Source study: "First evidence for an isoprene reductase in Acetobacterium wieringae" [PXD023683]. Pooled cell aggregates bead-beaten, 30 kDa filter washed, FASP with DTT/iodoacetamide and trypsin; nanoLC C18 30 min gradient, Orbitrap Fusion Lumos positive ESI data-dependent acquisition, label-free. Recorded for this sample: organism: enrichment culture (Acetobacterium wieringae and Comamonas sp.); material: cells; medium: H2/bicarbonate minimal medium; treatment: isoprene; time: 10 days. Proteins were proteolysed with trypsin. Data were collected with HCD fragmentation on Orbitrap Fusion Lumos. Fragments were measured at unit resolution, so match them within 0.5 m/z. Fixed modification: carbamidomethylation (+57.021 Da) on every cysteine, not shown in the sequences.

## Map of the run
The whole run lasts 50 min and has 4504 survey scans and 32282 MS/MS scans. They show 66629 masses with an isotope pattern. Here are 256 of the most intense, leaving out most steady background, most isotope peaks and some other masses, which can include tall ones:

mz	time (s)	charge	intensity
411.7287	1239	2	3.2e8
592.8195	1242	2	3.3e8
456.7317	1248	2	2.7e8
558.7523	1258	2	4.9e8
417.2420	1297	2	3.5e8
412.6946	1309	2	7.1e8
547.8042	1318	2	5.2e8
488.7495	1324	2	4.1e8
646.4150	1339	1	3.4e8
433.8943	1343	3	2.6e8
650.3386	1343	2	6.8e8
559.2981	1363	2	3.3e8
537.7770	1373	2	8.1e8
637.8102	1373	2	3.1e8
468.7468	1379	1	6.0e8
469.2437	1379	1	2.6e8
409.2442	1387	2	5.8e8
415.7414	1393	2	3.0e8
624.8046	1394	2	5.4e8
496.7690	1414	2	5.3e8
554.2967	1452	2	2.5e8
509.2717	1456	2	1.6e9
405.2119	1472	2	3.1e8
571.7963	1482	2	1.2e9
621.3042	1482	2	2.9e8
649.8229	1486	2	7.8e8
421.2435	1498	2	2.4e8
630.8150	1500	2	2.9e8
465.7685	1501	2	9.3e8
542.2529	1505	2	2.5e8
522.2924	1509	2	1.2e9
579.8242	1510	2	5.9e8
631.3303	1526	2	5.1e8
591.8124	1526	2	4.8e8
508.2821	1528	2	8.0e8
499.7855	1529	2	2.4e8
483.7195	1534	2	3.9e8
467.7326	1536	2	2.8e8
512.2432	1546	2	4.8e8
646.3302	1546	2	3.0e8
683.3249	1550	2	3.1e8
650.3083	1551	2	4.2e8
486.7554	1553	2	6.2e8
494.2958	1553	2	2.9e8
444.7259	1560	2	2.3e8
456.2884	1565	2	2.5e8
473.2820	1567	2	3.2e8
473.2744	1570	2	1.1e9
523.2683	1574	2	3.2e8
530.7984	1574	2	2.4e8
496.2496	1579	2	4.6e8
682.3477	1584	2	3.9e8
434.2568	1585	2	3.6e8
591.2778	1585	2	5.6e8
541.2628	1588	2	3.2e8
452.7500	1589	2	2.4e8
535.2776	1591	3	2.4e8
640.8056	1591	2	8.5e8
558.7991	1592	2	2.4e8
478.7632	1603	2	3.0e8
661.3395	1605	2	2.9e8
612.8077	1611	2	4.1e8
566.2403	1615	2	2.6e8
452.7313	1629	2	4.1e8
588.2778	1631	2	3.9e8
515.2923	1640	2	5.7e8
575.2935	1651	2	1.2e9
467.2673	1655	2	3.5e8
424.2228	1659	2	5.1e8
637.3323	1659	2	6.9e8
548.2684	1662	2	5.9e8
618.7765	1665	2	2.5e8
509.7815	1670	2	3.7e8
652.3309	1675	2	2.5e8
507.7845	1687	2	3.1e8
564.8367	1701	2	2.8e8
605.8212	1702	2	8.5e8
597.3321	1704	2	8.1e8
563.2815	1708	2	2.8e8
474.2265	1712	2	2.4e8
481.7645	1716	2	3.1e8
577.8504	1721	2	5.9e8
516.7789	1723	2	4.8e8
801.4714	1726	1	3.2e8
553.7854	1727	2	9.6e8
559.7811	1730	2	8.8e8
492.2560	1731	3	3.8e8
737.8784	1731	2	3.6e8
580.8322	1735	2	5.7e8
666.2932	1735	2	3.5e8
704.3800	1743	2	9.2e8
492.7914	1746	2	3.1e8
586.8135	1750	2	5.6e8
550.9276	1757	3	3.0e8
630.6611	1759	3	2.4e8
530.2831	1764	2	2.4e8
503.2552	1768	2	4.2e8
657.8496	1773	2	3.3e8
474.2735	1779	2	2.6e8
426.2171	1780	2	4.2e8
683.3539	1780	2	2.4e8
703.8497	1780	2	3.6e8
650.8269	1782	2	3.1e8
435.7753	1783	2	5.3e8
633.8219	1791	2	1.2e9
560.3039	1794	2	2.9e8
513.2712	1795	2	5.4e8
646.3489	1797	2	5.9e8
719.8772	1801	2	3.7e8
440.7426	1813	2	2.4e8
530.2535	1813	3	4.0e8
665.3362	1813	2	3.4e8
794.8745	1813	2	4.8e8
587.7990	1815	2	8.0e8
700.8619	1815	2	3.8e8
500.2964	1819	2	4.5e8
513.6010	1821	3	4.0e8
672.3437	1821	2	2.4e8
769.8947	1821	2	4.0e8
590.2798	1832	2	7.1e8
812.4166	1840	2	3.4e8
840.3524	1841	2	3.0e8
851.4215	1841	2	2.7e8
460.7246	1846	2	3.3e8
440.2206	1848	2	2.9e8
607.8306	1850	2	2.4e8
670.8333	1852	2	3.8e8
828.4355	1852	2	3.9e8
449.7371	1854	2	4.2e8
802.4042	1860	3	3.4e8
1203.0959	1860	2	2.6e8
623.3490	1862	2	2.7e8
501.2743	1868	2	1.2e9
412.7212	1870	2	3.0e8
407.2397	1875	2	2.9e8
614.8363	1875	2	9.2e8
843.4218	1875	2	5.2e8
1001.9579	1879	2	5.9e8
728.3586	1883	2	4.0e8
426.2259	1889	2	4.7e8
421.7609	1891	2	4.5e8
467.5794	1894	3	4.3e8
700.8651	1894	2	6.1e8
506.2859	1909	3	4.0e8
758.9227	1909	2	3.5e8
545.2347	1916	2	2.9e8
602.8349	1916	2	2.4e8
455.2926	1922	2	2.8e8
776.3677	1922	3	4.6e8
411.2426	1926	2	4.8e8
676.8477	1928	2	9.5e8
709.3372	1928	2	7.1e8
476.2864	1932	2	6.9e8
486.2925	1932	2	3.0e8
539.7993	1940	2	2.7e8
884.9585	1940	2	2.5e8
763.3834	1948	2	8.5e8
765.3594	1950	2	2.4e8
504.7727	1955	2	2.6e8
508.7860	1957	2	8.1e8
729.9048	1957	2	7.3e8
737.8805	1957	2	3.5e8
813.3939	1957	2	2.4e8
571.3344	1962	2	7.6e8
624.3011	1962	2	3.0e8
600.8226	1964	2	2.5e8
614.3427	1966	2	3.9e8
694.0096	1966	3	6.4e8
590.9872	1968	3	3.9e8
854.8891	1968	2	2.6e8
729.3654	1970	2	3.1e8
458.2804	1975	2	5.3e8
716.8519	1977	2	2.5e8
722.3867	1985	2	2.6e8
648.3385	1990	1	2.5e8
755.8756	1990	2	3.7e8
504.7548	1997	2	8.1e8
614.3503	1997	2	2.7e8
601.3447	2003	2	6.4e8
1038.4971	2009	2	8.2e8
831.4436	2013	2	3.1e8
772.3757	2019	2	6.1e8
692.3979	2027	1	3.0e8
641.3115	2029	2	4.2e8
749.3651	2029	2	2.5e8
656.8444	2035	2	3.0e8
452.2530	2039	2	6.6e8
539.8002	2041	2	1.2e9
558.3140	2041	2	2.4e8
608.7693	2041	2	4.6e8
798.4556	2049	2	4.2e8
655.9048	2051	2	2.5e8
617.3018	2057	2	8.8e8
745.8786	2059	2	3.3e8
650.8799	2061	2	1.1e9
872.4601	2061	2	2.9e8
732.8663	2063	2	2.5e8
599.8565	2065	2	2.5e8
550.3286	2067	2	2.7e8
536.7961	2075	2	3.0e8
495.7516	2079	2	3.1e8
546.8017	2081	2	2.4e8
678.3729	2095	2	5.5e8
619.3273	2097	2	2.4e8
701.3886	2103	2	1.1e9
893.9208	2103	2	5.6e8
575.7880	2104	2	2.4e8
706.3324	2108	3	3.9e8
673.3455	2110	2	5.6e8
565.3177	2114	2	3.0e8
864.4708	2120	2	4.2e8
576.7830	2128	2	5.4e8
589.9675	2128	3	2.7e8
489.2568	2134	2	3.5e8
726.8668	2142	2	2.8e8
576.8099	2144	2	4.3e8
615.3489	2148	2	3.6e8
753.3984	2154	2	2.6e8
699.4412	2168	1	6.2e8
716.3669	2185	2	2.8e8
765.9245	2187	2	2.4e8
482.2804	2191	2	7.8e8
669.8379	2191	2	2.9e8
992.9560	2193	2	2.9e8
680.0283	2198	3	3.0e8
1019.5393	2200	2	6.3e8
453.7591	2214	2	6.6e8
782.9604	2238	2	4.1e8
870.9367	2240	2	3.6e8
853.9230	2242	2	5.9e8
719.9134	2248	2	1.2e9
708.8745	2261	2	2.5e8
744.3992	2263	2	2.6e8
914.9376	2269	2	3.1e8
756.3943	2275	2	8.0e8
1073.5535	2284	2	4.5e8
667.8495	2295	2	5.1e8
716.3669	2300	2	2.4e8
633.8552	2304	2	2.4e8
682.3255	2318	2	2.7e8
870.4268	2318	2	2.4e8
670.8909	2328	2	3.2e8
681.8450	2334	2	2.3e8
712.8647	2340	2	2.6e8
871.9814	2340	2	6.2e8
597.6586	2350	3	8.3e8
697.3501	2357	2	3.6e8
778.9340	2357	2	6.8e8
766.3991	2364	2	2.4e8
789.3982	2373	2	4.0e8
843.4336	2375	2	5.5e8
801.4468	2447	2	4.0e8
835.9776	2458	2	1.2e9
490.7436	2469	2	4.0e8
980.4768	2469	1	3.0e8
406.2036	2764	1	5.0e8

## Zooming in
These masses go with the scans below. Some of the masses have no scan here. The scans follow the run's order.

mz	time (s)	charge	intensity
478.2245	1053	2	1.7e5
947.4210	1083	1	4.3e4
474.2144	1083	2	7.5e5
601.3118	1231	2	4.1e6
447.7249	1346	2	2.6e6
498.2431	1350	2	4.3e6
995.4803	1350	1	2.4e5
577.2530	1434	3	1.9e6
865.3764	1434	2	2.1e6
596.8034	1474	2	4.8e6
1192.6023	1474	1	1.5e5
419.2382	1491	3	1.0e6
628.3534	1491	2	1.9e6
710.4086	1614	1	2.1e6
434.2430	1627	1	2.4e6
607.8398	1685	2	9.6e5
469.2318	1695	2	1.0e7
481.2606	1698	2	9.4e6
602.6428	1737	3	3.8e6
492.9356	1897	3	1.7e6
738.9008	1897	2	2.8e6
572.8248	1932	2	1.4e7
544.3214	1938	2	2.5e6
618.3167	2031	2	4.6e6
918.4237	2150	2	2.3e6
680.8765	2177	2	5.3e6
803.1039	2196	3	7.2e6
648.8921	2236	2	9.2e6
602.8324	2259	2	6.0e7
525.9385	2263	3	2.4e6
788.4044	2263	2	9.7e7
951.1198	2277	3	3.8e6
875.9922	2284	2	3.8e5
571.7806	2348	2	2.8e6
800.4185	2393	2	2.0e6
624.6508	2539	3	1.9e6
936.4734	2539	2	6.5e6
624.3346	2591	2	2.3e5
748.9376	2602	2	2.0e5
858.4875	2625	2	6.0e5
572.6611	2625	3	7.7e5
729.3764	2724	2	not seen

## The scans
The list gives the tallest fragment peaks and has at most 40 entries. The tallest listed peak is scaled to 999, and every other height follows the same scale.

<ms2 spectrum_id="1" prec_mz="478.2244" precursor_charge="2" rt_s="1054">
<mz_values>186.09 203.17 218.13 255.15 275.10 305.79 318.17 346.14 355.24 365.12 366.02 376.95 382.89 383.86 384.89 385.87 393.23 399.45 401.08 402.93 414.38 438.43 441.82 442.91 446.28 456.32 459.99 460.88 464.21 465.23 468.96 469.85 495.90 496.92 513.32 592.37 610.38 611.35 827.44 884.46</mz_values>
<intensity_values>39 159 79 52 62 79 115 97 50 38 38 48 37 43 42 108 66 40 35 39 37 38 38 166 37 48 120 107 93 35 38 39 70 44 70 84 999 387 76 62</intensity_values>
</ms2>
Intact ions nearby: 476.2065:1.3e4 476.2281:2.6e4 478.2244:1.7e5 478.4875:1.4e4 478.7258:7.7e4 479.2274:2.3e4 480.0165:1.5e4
Candidate: AGGCPGTHAK 99%
Identified fragments: 186.09 b3, 218.13 y2, 305.79 y6^2, 318.17 a4, 346.14 b4, 355.24 y3, 385.87 y7^2, 414.38 y8^2, 442.91 y9^2, 456.32 y4, 513.32 y5, 592.37 y6-H2O, 610.38 y6, 611.35 y6 M+1, 827.44 y8, 884.46 y9

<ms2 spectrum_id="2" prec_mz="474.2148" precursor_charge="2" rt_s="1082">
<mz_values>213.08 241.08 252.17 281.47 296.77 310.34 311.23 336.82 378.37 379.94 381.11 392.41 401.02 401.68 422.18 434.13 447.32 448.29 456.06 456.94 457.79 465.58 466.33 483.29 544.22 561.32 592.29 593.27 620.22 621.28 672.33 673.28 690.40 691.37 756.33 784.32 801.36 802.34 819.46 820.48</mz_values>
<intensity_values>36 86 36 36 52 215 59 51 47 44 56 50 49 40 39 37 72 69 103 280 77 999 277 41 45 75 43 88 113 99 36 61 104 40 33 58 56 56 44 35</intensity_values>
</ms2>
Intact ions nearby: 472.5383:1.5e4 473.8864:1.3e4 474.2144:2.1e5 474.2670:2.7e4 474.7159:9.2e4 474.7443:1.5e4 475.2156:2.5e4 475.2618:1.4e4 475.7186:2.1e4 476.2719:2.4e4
Candidate: QEENHYK 95%
Identified fragments: 241.08 b2-NH3, 310.34 y2, 447.32 y3, 465.58 parent-H2O^2, 483.29 b4-H2O, 544.22 y4-NH3, 561.32 y4, 620.22 b5-H2O, 672.33 y5-H2O, 673.28 y5-NH3, 690.40 y5, 691.37 y5 M+1, 784.32 b6-NH3, 801.36 b6, 819.46 y6

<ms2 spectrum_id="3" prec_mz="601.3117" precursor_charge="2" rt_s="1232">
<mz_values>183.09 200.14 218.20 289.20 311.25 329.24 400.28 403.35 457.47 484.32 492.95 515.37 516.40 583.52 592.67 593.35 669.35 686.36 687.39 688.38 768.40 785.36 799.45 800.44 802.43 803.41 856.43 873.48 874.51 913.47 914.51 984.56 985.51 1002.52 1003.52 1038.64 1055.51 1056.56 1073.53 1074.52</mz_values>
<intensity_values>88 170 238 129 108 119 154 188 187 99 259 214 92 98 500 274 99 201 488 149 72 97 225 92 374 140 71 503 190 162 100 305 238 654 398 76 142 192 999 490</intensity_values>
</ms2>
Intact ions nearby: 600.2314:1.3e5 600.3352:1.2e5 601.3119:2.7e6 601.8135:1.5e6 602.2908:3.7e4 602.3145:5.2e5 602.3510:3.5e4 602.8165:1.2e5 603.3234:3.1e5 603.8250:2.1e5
Candidate: KAEADGNINAAK 99%
Identified fragments: 183.09 b2-NH3, 200.14 b2, 218.20 y2, 289.20 y3, 311.25 b3-H2O, 329.24 b3, 400.28 b4, 403.35 y4, 457.47 b9^2, 492.95 b10^2 or y10-H2O^2, 515.37 b5, 592.67 parent-H2O^2, 669.35 b7-NH3, 686.36 b7, 687.39 y7, 688.38 y7 M+1, 785.36 y8-NH3, 799.45 b8, 800.44 b8 M+1, 802.43 y8, 803.41 y8 M+1, 856.43 y9-NH3, 873.48 y9, 874.51 y9 M+1, 913.47 b9, 914.51 b9 M+1, 984.56 b10, 1002.52 y10, 1003.52 y10 M+1, 1038.64 b11-NH3, 1055.51 b11, 1056.56 y11-NH3, 1073.53 y11, 1074.52 y11 M+1

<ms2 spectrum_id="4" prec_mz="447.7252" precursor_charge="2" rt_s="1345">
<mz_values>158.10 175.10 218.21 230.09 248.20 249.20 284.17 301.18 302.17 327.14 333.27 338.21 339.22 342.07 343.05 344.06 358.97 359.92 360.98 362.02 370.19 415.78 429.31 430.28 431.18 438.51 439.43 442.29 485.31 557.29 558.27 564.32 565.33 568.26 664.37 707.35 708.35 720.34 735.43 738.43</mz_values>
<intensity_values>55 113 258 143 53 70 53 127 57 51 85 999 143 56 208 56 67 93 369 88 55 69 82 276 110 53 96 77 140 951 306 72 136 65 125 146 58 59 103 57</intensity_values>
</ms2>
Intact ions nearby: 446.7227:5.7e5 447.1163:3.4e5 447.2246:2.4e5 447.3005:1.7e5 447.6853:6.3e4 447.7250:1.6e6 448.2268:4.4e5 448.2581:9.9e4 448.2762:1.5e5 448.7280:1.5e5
Candidate: ASAAGAQYR 70% or GIRDDYR 5% or something else 25%
More than one peptide fits the precursor and some of the fragments.
Identified fragments, assuming the first: 158.10 y1-NH3, 175.10 y1, 230.09 b3, 284.17 b4-NH3, 301.18 b4, 333.27 y6^2, 338.21 y2, 429.31 b6, 557.29 b7, 558.27 b7 M+1, 720.34 b8

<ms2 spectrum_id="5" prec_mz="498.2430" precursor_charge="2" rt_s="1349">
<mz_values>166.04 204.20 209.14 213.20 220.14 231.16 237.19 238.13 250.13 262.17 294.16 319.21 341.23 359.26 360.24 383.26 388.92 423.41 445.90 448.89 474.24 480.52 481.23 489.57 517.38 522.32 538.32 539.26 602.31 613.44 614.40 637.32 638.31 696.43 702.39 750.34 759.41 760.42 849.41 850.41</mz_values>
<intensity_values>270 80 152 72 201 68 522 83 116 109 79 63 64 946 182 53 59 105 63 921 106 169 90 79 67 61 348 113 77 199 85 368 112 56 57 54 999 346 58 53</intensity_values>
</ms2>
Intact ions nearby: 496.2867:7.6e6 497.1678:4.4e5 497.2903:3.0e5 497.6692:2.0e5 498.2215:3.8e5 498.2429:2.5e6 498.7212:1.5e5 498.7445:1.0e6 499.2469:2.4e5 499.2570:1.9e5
Candidate: VHGLDDPDK 99%
Identified fragments: 204.20 b4^2, 209.14 a2, 220.14 b2-NH3, 237.19 b2, 262.17 y2, 294.16 b3, 319.21 b6^2, 341.23 y3-H2O, 359.26 y3, 360.24 y3 M+1, 448.89 y8^2, 474.24 y4, 522.32 b5, 637.32 b6, 638.31 b6 M+1, 702.39 y6, 759.41 y7, 760.42 y7 M+1, 849.41 b8

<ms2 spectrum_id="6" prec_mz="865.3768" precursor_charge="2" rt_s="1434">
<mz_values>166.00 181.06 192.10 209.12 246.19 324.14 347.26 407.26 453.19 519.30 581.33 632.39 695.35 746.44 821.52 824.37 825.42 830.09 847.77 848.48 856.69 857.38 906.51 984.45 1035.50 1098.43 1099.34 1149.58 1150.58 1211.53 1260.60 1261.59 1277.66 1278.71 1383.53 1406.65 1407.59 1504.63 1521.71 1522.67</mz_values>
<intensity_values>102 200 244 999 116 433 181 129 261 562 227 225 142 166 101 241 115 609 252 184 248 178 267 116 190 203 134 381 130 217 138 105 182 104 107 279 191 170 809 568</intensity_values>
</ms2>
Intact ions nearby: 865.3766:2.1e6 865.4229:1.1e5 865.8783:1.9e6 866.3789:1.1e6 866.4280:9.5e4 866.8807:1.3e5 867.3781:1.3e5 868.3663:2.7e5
Candidate: AHDEQNECNIGDTVK 99%
Identified fragments: 181.06 a2, 192.10 b2-NH3, 209.12 b2, 246.19 y2, 324.14 b3, 347.26 y3, 453.19 b4, 519.30 y5, 581.33 b5, 632.39 y6, 695.35 b6, 746.44 y7, 824.37 b7, 825.42 b7 M+1, 830.09 y14^2, 856.69 parent-H2O^2, 906.51 y8, 984.45 b8, 1035.50 y9, 1098.43 b9, 1099.34 b9 M+1, 1149.58 y10, 1150.58 y10 M+1, 1211.53 b10, 1260.60 y11-NH3, 1261.59 y11-NH3 M+1, 1277.66 y11, 1278.71 y11 M+1, 1383.53 b12, 1406.65 y12, 1407.59 y12 M+1, 1504.63 y13-NH3, 1521.71 y13, 1522.67 y13 M+1

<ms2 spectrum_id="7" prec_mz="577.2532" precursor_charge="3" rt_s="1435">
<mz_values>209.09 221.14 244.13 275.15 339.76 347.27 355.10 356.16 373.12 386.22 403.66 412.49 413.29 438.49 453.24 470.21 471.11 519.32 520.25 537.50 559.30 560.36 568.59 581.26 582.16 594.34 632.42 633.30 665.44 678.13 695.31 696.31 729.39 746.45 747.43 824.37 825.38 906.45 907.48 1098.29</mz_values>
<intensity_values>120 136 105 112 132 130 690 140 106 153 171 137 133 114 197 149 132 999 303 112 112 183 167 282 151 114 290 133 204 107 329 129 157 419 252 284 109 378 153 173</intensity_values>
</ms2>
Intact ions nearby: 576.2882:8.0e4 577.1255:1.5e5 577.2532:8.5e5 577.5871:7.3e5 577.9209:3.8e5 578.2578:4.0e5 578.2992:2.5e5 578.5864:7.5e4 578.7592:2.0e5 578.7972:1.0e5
The same neutral mass as scan 6, at another charge and at about the same time. Shared peaks include scan 6's b6, b7, b9, y3, y5, y6, y7 and y8.
Candidate: AHDEQNECNIGDTVK 99%
Identified fragments: 209.09 b2, 347.27 y3, 403.66 b7-H2O^2, 453.24 b4, 519.32 y5, 520.25 y5 M+1, 581.26 b5, 632.42 y6, 633.30 y6 M+1, 695.31 b6, 696.31 b6 M+1, 729.39 y7-NH3, 746.45 y7, 747.43 y7 M+1, 824.37 b7, 825.38 b7 M+1, 906.45 y8, 907.48 y8 M+1, 1098.29 b9

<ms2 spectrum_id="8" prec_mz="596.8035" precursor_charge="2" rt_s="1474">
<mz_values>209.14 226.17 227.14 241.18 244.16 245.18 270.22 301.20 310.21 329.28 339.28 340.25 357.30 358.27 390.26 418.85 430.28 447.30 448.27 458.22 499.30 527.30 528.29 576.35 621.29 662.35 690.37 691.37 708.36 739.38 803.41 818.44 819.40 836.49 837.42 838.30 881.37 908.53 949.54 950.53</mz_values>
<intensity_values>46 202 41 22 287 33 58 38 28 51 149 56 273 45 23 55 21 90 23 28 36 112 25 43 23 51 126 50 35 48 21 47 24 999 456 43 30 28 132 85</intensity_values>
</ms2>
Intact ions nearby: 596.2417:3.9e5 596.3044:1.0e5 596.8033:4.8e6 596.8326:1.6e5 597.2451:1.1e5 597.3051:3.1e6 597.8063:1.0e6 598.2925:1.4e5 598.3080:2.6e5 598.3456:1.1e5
Candidate: DKIPYEHYK 99%
Identified fragments: 226.17 b2-H2O, 244.16 b2, 310.21 y2, 329.28 a3, 339.28 b3-H2O, 357.30 b3, 358.27 b3 M+1, 418.85 y6^2, 430.28 y3-NH3, 447.30 y3, 448.27 y3 M+1, 576.35 y4, 739.38 y5, 818.44 y6-H2O, 836.49 y6, 837.42 y6 M+1, 949.54 y7, 950.53 y7 M+1

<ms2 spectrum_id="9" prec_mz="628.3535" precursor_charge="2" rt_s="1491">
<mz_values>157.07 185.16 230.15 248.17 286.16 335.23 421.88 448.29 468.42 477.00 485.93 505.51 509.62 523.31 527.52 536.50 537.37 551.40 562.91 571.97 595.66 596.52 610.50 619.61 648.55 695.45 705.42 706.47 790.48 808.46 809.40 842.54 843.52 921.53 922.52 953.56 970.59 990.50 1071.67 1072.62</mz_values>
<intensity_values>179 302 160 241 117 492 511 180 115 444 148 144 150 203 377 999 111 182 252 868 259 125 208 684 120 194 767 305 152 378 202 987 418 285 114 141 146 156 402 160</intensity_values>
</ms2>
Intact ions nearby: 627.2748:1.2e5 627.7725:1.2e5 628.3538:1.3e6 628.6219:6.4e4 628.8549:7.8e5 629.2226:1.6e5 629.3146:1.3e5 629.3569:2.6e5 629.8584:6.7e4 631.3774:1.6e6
Candidate: IATQHGSIISTK 99%
Identified fragments: 157.07 a2, 185.16 b2, 230.15 y2-H2O, 248.17 y2, 286.16 b3, 335.23 y3, 421.88 y8^2, 448.29 y4, 485.93 y9^2, 523.31 a5, 536.50 y10^2, 551.40 b5, 562.91 y11-H2O^2, 571.97 y11^2, 619.61 parent-H2O^2, 648.55 y6, 695.45 b7, 705.42 y7, 706.47 y7 M+1, 790.48 b8-H2O, 808.46 b8, 809.40 b8 M+1, 842.54 y8, 843.52 y8 M+1, 921.53 b9, 922.52 b9 M+1, 953.56 y9-NH3, 970.59 y9, 990.50 b10-H2O, 1071.67 y10, 1072.62 y10 M+1

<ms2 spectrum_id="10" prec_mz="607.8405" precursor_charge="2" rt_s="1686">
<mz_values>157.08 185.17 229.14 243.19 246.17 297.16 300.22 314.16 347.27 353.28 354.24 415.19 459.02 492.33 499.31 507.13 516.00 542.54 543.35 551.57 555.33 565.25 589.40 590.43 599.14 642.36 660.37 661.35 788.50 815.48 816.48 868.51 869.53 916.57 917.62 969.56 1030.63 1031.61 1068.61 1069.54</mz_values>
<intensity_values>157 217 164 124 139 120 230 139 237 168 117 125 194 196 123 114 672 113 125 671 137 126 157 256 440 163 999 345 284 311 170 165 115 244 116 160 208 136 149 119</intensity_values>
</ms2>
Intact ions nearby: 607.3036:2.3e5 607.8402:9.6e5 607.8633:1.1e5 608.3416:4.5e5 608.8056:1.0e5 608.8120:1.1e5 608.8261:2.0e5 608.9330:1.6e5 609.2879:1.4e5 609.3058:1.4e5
Candidate: LANGAKPTDTVK 99%
Identified fragments: 157.08 a2, 185.17 b2, 229.14 y2-NH3, 246.17 y2, 347.27 y3, 459.02 y9^2, 516.00 y10^2, 551.57 y11^2, 555.33 b6, 599.14 parent-H2O^2, 642.36 y6-H2O, 660.37 y6, 661.35 y6 M+1, 788.50 y7, 868.51 b9, 869.53 b9 M+1, 916.57 y9, 917.62 y9 M+1, 969.56 b10, 1030.63 y10, 1031.61 y10 M+1, 1068.61 b11, 1069.54 b11 M+1

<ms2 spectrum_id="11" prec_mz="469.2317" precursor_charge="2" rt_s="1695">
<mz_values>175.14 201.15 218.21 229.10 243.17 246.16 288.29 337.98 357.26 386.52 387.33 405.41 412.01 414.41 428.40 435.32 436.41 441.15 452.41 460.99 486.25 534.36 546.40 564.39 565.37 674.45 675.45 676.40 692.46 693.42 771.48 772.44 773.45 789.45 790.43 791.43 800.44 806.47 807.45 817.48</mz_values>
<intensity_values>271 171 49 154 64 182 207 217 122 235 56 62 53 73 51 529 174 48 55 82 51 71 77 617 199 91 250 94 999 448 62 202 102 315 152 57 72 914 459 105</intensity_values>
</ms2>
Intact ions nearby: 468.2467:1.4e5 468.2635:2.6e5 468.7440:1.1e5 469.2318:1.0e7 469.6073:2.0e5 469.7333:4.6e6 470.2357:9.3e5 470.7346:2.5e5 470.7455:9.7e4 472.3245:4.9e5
Candidate: MNQEFIR 99%
Identified fragments: 175.14 y1, 218.21 a2, 229.10 b2-NH3, 246.16 b2, 288.29 y2, 337.98 y5-H2O^2, 357.26 b3-NH3, 435.32 y3, 436.41 y3 M+1, 486.25 b4-NH3, 546.40 y4-H2O, 564.39 y4, 565.37 y4 M+1, 674.45 y5-H2O, 675.45 y5-NH3, 676.40 y5-NH3 M+1, 692.46 y5, 693.42 y5 M+1, 789.45 y6-NH3, 790.43 y6-NH3 M+1, 806.47 y6, 807.45 y6 M+1

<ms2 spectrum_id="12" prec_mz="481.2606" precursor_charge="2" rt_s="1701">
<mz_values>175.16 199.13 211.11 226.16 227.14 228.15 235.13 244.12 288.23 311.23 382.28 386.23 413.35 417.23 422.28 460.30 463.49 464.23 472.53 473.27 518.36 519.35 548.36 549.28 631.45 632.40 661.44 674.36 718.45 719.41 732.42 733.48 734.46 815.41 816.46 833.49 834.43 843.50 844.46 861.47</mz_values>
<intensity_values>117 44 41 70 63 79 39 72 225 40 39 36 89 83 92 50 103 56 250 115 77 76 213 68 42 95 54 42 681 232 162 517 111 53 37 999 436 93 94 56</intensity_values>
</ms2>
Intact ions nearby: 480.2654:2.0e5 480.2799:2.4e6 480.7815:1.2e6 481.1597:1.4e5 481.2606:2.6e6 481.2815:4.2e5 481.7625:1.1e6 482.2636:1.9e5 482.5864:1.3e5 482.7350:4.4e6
Candidate: KDGLMELR 99%
Identified fragments: 175.16 y1, 226.16 b2-H2O, 244.12 b2, 288.23 y2, 386.23 a4, 417.23 y3, 472.53 parent-H2O^2, 548.36 y4, 549.28 y4 M+1, 661.44 y5, 674.36 b6, 718.45 y6, 719.41 y6 M+1, 815.41 y7-H2O, 833.49 y7, 834.43 y7 M+1

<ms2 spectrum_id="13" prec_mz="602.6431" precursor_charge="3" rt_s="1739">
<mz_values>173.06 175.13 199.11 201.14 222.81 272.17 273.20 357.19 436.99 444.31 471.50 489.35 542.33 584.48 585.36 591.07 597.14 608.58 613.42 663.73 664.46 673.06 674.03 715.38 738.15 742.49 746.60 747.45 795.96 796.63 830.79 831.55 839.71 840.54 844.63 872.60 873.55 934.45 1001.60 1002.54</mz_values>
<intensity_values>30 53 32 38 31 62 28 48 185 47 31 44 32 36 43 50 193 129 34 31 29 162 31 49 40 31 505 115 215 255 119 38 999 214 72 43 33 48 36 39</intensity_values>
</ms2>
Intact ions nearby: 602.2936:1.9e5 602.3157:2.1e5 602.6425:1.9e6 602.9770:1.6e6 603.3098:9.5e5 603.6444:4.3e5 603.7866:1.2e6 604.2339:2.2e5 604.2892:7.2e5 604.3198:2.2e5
Candidate: KSVFENNDLEADRLR 99%
Identified fragments: 175.13 y1, 199.11 b2-NH3, 436.99 y7^2, 608.58 y10^2, 613.42 y5-NH3, 673.06 y11^2 or b12-H2O^2, 746.60 y12^2, 795.96 y13^2, 830.79 y14-H2O^2 or y14-NH3^2, 839.71 y14^2, 872.60 y7, 934.45 b8

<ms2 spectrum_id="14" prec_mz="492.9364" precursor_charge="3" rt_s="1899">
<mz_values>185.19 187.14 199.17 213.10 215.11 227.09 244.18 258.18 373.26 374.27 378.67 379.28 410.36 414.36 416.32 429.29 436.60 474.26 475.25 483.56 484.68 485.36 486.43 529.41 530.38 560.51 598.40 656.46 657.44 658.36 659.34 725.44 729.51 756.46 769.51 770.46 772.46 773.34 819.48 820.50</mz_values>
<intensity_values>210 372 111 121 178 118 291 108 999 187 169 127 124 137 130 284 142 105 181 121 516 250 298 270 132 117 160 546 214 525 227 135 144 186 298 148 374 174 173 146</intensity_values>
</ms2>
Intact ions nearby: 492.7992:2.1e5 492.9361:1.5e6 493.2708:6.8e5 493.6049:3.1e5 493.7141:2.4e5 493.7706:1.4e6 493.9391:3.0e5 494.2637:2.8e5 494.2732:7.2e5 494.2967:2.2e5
Candidate: KASELEYGLIPEK 99%
Identified fragments: 187.14 y3^2, 258.18 y2-H2O, 373.26 y3, 374.27 y3 M+1, 410.36 y7^2, 416.32 b4, 486.43 y4, 529.41 b5, 656.46 y6, 657.44 y6 M+1, 658.36 b6, 659.34 b6 M+1, 819.48 y7

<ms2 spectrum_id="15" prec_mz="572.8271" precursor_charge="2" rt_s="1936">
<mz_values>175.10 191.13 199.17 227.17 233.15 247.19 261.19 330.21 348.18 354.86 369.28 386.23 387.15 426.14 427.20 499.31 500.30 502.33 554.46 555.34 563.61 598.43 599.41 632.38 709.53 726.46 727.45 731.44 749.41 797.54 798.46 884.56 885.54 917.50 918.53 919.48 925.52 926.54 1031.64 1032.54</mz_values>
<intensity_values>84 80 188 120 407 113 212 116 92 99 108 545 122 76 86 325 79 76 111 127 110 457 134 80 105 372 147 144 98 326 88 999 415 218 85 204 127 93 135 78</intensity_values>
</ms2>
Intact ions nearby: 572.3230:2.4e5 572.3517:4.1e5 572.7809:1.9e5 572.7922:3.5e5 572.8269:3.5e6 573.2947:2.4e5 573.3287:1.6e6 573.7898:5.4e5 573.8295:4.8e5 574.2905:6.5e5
Candidate: LFSAQVIPNR 99%
Identified fragments: 175.10 y1, 233.15 a2, 261.19 b2, 330.21 b3-H2O, 348.18 b3, 369.28 y3-NH3, 386.23 y3, 387.15 y3 M+1, 499.31 y4, 500.30 y4 M+1, 598.43 y5, 599.41 y5 M+1, 709.53 y6-NH3, 726.46 y6, 727.45 y6 M+1, 797.54 y7, 798.46 y7 M+1, 884.56 y8, 885.54 y8 M+1, 1031.64 y9, 1032.54 y9 M+1

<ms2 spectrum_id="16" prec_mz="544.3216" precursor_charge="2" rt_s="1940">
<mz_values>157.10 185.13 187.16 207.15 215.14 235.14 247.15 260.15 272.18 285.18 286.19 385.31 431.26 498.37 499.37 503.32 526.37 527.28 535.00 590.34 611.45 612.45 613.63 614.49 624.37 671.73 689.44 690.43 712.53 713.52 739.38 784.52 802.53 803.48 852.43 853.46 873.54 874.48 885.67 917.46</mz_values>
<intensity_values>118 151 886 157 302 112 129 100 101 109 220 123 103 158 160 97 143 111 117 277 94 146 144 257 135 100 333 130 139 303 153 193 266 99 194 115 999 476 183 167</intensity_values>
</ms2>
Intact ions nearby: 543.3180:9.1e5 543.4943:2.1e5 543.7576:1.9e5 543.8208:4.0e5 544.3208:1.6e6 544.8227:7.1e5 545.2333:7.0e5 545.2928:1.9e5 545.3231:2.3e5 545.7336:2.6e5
Candidate: TIALVSQDLK 99%
Identified fragments: 187.16 a2, 215.14 b2, 260.15 y2, 286.19 b3, 498.37 b5, 503.32 y4, 590.34 y5, 689.44 y6, 690.43 y6 M+1, 713.52 b7, 784.52 y7-H2O, 802.53 y7, 803.48 y7 M+1, 873.54 y8, 874.48 y8 M+1

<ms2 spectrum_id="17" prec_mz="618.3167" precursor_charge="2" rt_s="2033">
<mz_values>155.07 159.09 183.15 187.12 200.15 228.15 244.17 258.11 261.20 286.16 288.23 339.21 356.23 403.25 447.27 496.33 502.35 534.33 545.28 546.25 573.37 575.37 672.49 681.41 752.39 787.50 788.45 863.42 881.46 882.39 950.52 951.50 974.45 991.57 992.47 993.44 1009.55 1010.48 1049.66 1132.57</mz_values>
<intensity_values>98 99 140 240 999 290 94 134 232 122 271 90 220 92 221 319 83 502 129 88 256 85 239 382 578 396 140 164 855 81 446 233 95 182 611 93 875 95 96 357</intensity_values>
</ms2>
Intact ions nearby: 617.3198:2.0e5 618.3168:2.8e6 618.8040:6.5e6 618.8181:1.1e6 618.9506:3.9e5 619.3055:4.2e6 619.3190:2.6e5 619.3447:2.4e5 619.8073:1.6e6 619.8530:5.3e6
Candidate: GEVYDVAVDLR 99%
Identified fragments: 159.09 a2, 187.12 b2, 258.11 a3, 286.16 b3, 288.23 y2, 403.25 y3, 502.35 y4, 573.37 y5, 672.49 y6, 787.50 y7, 788.45 y7 M+1, 950.52 y8, 951.50 y8 M+1, 1049.66 y9

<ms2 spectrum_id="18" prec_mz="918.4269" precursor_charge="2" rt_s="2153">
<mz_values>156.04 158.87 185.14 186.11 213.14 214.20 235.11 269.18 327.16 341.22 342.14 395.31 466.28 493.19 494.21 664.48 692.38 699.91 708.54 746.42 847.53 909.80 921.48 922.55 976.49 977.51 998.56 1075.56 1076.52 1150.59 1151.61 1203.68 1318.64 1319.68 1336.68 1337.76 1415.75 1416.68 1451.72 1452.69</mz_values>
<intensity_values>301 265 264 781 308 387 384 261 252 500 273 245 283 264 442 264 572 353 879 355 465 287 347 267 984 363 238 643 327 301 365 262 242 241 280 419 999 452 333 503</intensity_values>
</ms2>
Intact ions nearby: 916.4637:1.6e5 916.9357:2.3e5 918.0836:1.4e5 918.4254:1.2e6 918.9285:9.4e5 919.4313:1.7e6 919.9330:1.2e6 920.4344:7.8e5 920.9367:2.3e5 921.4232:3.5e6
Candidate: ASFDPDQVETNWDAIK 99%
Identified fragments: 708.54 y12^2, 746.42 y6, 847.53 y7, 976.49 y8, 977.51 y8 M+1, 1075.56 y9, 1076.52 y9 M+1, 1203.68 y10, 1318.64 y11, 1319.68 y11 M+1, 1415.75 y12, 1416.68 y12 M+1

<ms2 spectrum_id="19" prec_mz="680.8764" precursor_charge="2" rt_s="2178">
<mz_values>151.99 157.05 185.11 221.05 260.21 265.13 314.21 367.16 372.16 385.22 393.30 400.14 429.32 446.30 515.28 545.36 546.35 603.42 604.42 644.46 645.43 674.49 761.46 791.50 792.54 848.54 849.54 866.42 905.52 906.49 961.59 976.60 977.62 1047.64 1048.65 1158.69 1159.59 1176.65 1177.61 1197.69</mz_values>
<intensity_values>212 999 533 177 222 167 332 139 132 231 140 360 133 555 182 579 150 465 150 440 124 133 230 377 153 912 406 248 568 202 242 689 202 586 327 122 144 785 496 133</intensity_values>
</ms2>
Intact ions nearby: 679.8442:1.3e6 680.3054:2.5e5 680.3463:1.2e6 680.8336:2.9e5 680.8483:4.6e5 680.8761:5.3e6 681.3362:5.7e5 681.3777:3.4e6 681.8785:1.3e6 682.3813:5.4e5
Candidate: AIEAANFVVGEIK 99%
Identified fragments: 157.05 a2, 185.11 b2, 260.21 y2, 314.21 b3, 367.16 b4-H2O, 372.16 y3-NH3, 385.22 b4, 429.32 y4-NH3, 446.30 y4, 515.28 y10-H2O^2, 545.36 y5, 546.35 y5 M+1, 644.46 y6, 791.50 y7, 792.54 y7 M+1, 905.52 y8, 906.49 y8 M+1, 976.60 y9, 977.62 y9 M+1, 1047.64 y10, 1048.65 y10 M+1, 1158.69 y11-H2O, 1159.59 y11-NH3, 1176.65 y11, 1177.61 y11 M+1, 1197.69 b12-NH3

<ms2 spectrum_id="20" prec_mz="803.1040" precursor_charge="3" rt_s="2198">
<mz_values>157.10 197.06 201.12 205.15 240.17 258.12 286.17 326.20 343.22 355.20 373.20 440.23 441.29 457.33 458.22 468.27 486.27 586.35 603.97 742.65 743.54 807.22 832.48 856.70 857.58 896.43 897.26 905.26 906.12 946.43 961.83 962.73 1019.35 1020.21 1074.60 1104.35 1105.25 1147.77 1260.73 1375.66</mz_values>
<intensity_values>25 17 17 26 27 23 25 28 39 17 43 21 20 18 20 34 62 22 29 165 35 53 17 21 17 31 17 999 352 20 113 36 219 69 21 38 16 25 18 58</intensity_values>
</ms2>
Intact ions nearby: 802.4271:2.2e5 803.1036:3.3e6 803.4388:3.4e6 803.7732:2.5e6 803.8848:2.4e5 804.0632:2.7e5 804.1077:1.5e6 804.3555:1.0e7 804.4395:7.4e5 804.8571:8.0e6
Candidate: LSGIDIPVEPVTSEQFVRPAPR 99%
Identified fragments: 157.10 y1-H2O, 201.12 b2, 240.17 b3-H2O, 258.12 b3, 326.20 y3-NH3, 343.22 y3, 440.23 y4, 458.22 a5, 468.27 b5-H2O, 486.27 b5, 603.97 y16^3, 742.65 y13^2, 807.22 y14^2, 856.70 y15^2, 905.26 y16^2, 961.83 y17^2, 1019.35 y18^2, 1104.35 y20^2, 1147.77 y21^2

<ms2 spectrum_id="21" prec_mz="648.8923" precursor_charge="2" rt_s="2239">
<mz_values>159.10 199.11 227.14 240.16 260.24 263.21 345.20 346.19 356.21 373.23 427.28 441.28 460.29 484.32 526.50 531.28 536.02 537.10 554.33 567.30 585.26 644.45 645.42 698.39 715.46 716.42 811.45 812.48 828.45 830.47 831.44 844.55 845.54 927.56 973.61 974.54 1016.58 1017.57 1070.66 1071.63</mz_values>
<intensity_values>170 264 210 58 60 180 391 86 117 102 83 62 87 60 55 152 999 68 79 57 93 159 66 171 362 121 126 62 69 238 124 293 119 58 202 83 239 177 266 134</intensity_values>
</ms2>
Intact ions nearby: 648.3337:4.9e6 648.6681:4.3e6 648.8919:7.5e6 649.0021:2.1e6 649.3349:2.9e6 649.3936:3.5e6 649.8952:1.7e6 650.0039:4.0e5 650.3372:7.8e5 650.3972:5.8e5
Candidate: LLPEEASAIILK 99%
Identified fragments: 199.11 a2, 227.14 b2, 260.24 y2, 356.21 y3-NH3, 373.23 y3, 536.02 y10^2, 554.33 a5, 644.45 y6, 645.42 y6 M+1, 698.39 y7-NH3, 715.46 y7, 716.42 y7 M+1, 811.45 b8, 812.48 b8 M+1, 844.55 y8, 845.54 y8 M+1, 973.61 y9, 974.54 y9 M+1, 1070.66 y10, 1071.63 y10 M+1

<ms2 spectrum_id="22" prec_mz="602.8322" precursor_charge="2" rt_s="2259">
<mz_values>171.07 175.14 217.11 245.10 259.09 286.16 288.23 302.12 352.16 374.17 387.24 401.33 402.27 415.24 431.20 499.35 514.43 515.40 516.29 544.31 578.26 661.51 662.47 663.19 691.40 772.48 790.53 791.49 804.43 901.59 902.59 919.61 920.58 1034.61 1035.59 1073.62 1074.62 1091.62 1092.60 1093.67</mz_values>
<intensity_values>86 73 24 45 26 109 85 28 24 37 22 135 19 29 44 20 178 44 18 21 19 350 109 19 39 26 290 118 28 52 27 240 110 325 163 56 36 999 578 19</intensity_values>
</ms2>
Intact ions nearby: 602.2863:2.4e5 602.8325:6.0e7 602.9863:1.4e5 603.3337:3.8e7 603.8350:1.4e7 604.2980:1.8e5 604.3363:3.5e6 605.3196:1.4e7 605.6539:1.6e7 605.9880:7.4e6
Candidate: IGDEEFLIIR 99%
Identified fragments: 171.07 b2, 175.14 y1, 286.16 b3, 288.23 y2, 387.24 a4, 401.33 y3, 402.27 y3 M+1, 415.24 b4, 514.43 y4, 515.40 y4 M+1, 544.31 b5, 661.51 y5, 662.47 y5 M+1, 691.40 b6, 772.48 y6-H2O, 790.53 y6, 791.49 y6 M+1, 804.43 b7, 901.59 y7-H2O, 919.61 y7, 920.58 y7 M+1, 1034.61 y8, 1035.59 y8 M+1, 1073.62 y9-H2O, 1091.62 y9, 1092.60 y9 M+1

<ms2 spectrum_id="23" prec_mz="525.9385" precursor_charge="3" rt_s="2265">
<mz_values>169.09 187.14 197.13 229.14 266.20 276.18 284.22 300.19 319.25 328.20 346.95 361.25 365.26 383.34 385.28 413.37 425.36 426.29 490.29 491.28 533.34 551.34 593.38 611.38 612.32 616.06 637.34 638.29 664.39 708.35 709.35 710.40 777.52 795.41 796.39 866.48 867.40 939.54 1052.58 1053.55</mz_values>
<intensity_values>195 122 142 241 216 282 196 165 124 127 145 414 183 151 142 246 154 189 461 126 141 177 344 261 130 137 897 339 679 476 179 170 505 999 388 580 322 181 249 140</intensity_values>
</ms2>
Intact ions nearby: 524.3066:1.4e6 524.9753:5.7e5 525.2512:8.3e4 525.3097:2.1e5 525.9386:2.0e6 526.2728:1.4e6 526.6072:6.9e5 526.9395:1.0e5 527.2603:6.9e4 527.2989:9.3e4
Candidate: IDVPVSVASAFEGER 99%
Identified fragments: 229.14 b2, 300.19 a3, 319.25 y5^2, 328.20 b3, 346.95 b7-H2O^2, 361.25 y3, 425.36 b4, 490.29 y4, 491.28 y4 M+1, 593.38 b6-H2O, 611.38 b6, 612.32 b6 M+1, 616.06 y12-H2O^2, 637.34 y5, 638.29 y5 M+1, 708.35 y6, 709.35 y6 M+1, 795.41 y7, 796.39 y7 M+1, 866.48 y8, 867.40 y8 M+1, 939.54 b10, 1052.58 y10, 1053.55 y10 M+1

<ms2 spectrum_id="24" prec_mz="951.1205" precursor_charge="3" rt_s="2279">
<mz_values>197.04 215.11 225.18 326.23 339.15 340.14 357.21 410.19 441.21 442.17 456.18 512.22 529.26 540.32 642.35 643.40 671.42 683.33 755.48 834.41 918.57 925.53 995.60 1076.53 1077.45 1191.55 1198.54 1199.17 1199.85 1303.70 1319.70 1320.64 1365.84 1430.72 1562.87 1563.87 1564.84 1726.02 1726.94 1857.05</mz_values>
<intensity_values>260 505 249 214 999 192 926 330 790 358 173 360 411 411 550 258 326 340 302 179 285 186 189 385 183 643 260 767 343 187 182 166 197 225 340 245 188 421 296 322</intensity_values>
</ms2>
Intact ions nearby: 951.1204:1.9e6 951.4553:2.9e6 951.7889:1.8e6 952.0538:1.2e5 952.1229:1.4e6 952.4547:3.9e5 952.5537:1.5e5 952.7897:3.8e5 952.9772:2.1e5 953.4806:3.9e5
Candidate: ELNVPLDDVMYDQQDSAYILSGHTK 99%
Identified fragments: 215.11 a2, 225.18 b2-H2O, 339.15 b3-H2O, 357.21 b3, 456.18 b4, 529.26 y5, 642.35 y6, 643.40 y6 M+1, 755.48 y7, 918.57 y8, 995.60 b9, 1076.53 y10, 1077.45 y10 M+1, 1191.55 y11, 1198.54 y21^2, 1319.70 y12, 1320.64 y12 M+1, 1430.72 y13-NH3, 1562.87 y14, 1563.87 y14 M+1, 1726.02 y15, 1726.94 y15 M+1, 1857.05 y16

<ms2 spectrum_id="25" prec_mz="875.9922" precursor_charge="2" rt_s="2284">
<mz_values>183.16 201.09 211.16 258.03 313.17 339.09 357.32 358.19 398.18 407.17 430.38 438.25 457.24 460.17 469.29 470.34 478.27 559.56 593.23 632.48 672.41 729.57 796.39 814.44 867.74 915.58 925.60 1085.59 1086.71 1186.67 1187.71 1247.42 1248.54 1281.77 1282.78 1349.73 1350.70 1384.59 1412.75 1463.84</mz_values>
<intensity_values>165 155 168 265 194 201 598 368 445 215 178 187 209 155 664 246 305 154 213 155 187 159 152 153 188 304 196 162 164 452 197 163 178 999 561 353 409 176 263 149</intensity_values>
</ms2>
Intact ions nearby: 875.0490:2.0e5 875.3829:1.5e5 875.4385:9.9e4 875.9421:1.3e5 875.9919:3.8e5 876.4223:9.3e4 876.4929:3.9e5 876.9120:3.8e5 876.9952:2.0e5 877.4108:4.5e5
Candidate: QEVLPSQGLMTPIPIK 90%
Identified fragments: 258.03 b2, 339.09 b3-H2O, 357.32 y3 or b3, 457.24 y8^2, 470.34 b4 or y4, 593.23 y11^2, 632.48 y12-H2O^2, 1281.77 y12, 1282.78 y12 M+1, 1463.84 a14

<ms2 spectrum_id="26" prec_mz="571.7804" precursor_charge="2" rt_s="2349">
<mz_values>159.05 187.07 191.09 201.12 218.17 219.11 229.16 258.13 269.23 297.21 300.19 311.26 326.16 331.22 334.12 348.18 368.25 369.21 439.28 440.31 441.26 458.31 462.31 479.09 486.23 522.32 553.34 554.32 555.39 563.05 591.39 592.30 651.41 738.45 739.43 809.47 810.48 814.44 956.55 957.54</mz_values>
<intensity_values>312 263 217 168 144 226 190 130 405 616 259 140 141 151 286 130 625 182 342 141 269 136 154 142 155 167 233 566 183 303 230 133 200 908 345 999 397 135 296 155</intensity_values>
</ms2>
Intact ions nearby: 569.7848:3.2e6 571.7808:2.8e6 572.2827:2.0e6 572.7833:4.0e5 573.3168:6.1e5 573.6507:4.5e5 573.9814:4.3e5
Candidate: DAFAFEMLAK 99%
Identified fragments: 159.05 a2, 187.07 b2, 201.12 y2-NH3, 218.17 y2, 331.22 y3, 334.12 b3, 462.31 y4, 479.09 y8^2, 563.05 parent-H2O^2, 591.39 y5, 738.45 y6, 739.43 y6 M+1, 809.47 y7, 810.48 y7 M+1, 956.55 y8, 957.54 y8 M+1

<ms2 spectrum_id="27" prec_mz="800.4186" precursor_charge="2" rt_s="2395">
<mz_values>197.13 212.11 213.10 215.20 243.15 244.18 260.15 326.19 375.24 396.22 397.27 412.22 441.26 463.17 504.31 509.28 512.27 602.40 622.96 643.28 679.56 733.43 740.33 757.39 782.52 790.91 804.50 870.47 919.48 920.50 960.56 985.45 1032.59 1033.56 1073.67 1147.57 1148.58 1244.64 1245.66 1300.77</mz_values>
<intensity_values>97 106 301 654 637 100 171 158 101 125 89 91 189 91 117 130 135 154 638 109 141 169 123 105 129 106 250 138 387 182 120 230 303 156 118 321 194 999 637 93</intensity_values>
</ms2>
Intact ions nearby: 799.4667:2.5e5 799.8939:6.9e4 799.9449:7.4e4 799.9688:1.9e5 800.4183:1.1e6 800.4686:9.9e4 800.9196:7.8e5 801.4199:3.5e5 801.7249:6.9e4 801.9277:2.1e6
Candidate: EILPDIDAMNIDLK 99%
Identified fragments: 215.20 a2, 243.15 b2, 260.15 y2, 375.24 y3, 602.40 y5, 622.96 y11^2, 679.56 y12^2, 733.43 y6, 804.50 y7, 919.48 y8, 920.50 y8 M+1, 1032.59 y9, 1033.56 y9 M+1, 1147.57 y10, 1148.58 y10 M+1, 1244.64 y11, 1245.66 y11 M+1

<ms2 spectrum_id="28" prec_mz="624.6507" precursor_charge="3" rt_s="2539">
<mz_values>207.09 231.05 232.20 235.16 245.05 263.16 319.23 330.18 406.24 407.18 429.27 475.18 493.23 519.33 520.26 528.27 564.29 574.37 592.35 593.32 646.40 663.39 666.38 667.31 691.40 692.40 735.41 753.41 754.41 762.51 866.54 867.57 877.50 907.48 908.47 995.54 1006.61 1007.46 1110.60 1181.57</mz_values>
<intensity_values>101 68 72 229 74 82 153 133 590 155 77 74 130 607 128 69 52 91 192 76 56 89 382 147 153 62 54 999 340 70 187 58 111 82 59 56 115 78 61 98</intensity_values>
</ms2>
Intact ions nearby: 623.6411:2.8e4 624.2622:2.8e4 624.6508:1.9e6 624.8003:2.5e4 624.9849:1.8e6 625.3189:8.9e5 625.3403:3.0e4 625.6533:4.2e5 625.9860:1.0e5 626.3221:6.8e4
Candidate: YVTEVVADEISFLSSGR 99%
Identified fragments: 232.20 y2, 235.16 a2, 263.16 b2, 319.23 y3, 406.24 y4, 407.18 y4 M+1, 475.18 b4-H2O, 493.23 b4, 519.33 y5, 520.26 y5 M+1, 564.29 a5, 574.37 b5-H2O, 592.35 b5, 593.32 b5 M+1, 663.39 a6, 666.38 y6, 667.31 y6 M+1, 691.40 b6, 692.40 b6 M+1, 735.41 y7-H2O, 753.41 y7, 754.41 y7 M+1, 762.51 b7, 866.54 y8, 867.57 y8 M+1, 877.50 b8, 995.54 y9, 1006.61 b9, 1007.46 b9 M+1, 1110.60 y10, 1181.57 y11

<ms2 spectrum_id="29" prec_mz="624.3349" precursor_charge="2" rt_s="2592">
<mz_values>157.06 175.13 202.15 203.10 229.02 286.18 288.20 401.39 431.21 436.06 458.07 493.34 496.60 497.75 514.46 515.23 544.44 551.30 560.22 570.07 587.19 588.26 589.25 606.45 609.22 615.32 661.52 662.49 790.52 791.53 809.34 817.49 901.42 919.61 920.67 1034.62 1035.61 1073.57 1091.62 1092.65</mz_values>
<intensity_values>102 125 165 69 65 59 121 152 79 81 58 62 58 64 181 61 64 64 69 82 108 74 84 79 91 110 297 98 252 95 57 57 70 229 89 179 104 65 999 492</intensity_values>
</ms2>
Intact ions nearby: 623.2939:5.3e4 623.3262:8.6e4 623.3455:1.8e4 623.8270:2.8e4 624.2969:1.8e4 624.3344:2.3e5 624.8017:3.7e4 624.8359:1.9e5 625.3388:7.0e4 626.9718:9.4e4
Relative to scan 22, the neutral mass is about 43.01 Da heavier. Shared peaks include scan 22's y2, y3, y4, y5, y6, y7, y8 and y9. Moved by the same mass: scan 22's b5 to 587.19.
Candidate: [Carbamyl]-IGDEEFLIIR 85% or something else 15%
Identified fragments: 157.06 b1, 175.13 y1, 288.20 y2, 401.39 y3, 514.46 y4, 587.19 b5, 615.32 parent-H2O^2, 661.52 y5, 662.49 y5 M+1, 790.52 y6, 791.53 y6 M+1, 901.42 y7-H2O, 919.61 y7, 920.67 y7 M+1, 1034.62 y8, 1035.61 y8 M+1, 1091.62 y9, 1092.65 y9 M+1

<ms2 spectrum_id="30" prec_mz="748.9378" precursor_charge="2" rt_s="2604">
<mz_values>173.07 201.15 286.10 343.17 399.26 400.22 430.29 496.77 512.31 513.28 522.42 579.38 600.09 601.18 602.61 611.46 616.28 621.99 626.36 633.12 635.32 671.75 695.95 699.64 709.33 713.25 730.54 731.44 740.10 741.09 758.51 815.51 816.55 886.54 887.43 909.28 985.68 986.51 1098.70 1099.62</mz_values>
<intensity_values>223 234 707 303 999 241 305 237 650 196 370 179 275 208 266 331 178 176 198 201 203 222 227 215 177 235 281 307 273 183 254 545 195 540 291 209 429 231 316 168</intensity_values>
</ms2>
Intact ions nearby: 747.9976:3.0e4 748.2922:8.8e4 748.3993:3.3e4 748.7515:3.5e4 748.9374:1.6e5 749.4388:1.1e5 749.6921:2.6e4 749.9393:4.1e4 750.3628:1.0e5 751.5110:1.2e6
Candidate: [Carbamyl]-EILLVAGGTGLSPVK 90%
Identified fragments: 173.07 b1, 286.10 b2, 343.17 y3, 399.26 b3, 400.22 b3 M+1, 430.29 y4, 512.31 b4, 513.28 b4 M+1, 611.46 b5, 740.10 parent-H2O^2, 758.51 y8, 815.51 y9, 816.55 y9 M+1, 886.54 y10, 887.43 y10 M+1, 985.68 y11, 986.51 y11 M+1, 1098.70 y12, 1099.62 y12 M+1

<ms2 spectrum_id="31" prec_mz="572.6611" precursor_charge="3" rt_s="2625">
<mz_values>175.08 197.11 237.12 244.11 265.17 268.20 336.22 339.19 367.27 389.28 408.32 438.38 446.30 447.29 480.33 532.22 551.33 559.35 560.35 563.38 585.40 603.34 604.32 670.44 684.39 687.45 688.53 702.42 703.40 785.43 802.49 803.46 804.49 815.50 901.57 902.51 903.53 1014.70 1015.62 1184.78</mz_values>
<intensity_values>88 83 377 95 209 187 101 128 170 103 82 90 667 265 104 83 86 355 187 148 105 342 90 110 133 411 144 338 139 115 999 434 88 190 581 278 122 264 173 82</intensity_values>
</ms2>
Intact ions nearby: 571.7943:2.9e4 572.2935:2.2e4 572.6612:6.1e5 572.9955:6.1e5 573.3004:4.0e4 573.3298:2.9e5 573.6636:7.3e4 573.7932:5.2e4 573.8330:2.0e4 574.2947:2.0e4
Candidate: TYAPVAVLVDQLGTIR 99%
Identified fragments: 175.08 y1, 237.12 a2, 265.17 b2, 336.22 b3, 389.28 y3, 408.32 b8^2, 446.30 y4, 447.29 y4 M+1, 532.22 b5, 559.35 y5, 585.40 b6-H2O, 603.34 b6, 604.32 b6 M+1, 670.44 y6-NH3, 684.39 b7-H2O, 687.45 y6, 688.53 y6 M+1, 702.42 b7, 703.40 b7 M+1, 785.43 y7-NH3, 802.49 y7, 803.46 y7 M+1, 815.50 b8, 901.57 y8, 902.51 y8 M+1, 1014.70 y9, 1015.62 y9 M+1, 1184.78 y11

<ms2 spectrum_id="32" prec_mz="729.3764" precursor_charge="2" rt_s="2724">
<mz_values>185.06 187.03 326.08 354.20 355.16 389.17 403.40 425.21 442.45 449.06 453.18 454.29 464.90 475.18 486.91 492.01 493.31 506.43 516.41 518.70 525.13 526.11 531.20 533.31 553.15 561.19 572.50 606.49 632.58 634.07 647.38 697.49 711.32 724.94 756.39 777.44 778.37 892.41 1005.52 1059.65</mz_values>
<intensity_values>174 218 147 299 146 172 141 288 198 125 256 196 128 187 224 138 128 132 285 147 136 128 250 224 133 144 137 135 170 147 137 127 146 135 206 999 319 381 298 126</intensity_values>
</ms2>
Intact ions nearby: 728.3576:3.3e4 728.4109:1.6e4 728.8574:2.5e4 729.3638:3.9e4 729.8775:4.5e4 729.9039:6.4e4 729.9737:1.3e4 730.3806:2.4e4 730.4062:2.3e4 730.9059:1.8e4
Candidate: [Gln->pyro-Glu]-QELVIDPFMINR 85% or something else 15%
Identified fragments: 326.08 a3, 354.20 b3, 389.17 y6^2, 425.21 a4, 453.18 b4, 533.31 y4, 777.44 y6, 892.41 y7, 1005.52 y8

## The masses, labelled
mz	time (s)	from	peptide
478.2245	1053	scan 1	AGGCPGTHAK
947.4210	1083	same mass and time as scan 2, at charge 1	QEENHYK
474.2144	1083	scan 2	QEENHYK
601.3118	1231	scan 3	KAEADGNINAAK
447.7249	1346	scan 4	ASAAGAQYR (uncertain)
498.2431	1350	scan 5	VHGLDDPDK
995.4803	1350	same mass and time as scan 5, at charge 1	VHGLDDPDK
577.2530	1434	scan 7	AHDEQNECNIGDTVK
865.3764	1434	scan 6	AHDEQNECNIGDTVK
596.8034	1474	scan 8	DKIPYEHYK
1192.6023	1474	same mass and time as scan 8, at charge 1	DKIPYEHYK
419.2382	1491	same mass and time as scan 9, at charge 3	IATQHGSIISTK
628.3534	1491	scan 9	IATQHGSIISTK
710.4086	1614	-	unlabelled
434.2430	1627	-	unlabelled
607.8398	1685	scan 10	LANGAKPTDTVK
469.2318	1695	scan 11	MNQEFIR
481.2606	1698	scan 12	KDGLMELR
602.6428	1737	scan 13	KSVFENNDLEADRLR
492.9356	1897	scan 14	KASELEYGLIPEK
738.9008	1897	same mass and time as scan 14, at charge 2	KASELEYGLIPEK
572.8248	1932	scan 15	LFSAQVIPNR
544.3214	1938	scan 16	TIALVSQDLK
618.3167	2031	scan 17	GEVYDVAVDLR
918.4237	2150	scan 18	ASFDPDQVETNWDAIK
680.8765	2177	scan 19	AIEAANFVVGEIK
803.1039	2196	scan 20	LSGIDIPVEPVTSEQFVRPAPR
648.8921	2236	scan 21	LLPEEASAIILK
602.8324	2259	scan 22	IGDEEFLIIR
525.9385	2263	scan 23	IDVPVSVASAFEGER
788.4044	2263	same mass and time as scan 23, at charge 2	IDVPVSVASAFEGER
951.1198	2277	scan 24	ELNVPLDDVMYDQQDSAYILSGHTK
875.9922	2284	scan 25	QEVLPSQGLMTPIPIK
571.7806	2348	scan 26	DAFAFEMLAK
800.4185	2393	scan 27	EILPDIDAMNIDLK
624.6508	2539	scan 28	YVTEVVADEISFLSSGR
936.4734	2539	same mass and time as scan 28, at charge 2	YVTEVVADEISFLSSGR
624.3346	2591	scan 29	[Carbamyl]-IGDEEFLIIR
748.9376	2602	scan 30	[Carbamyl]-EILLVAGGTGLSPVK
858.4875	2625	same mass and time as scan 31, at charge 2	TYAPVAVLVDQLGTIR
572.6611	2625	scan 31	TYAPVAVLVDQLGTIR
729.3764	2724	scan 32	[Gln->pyro-Glu]-QELVIDPFMINR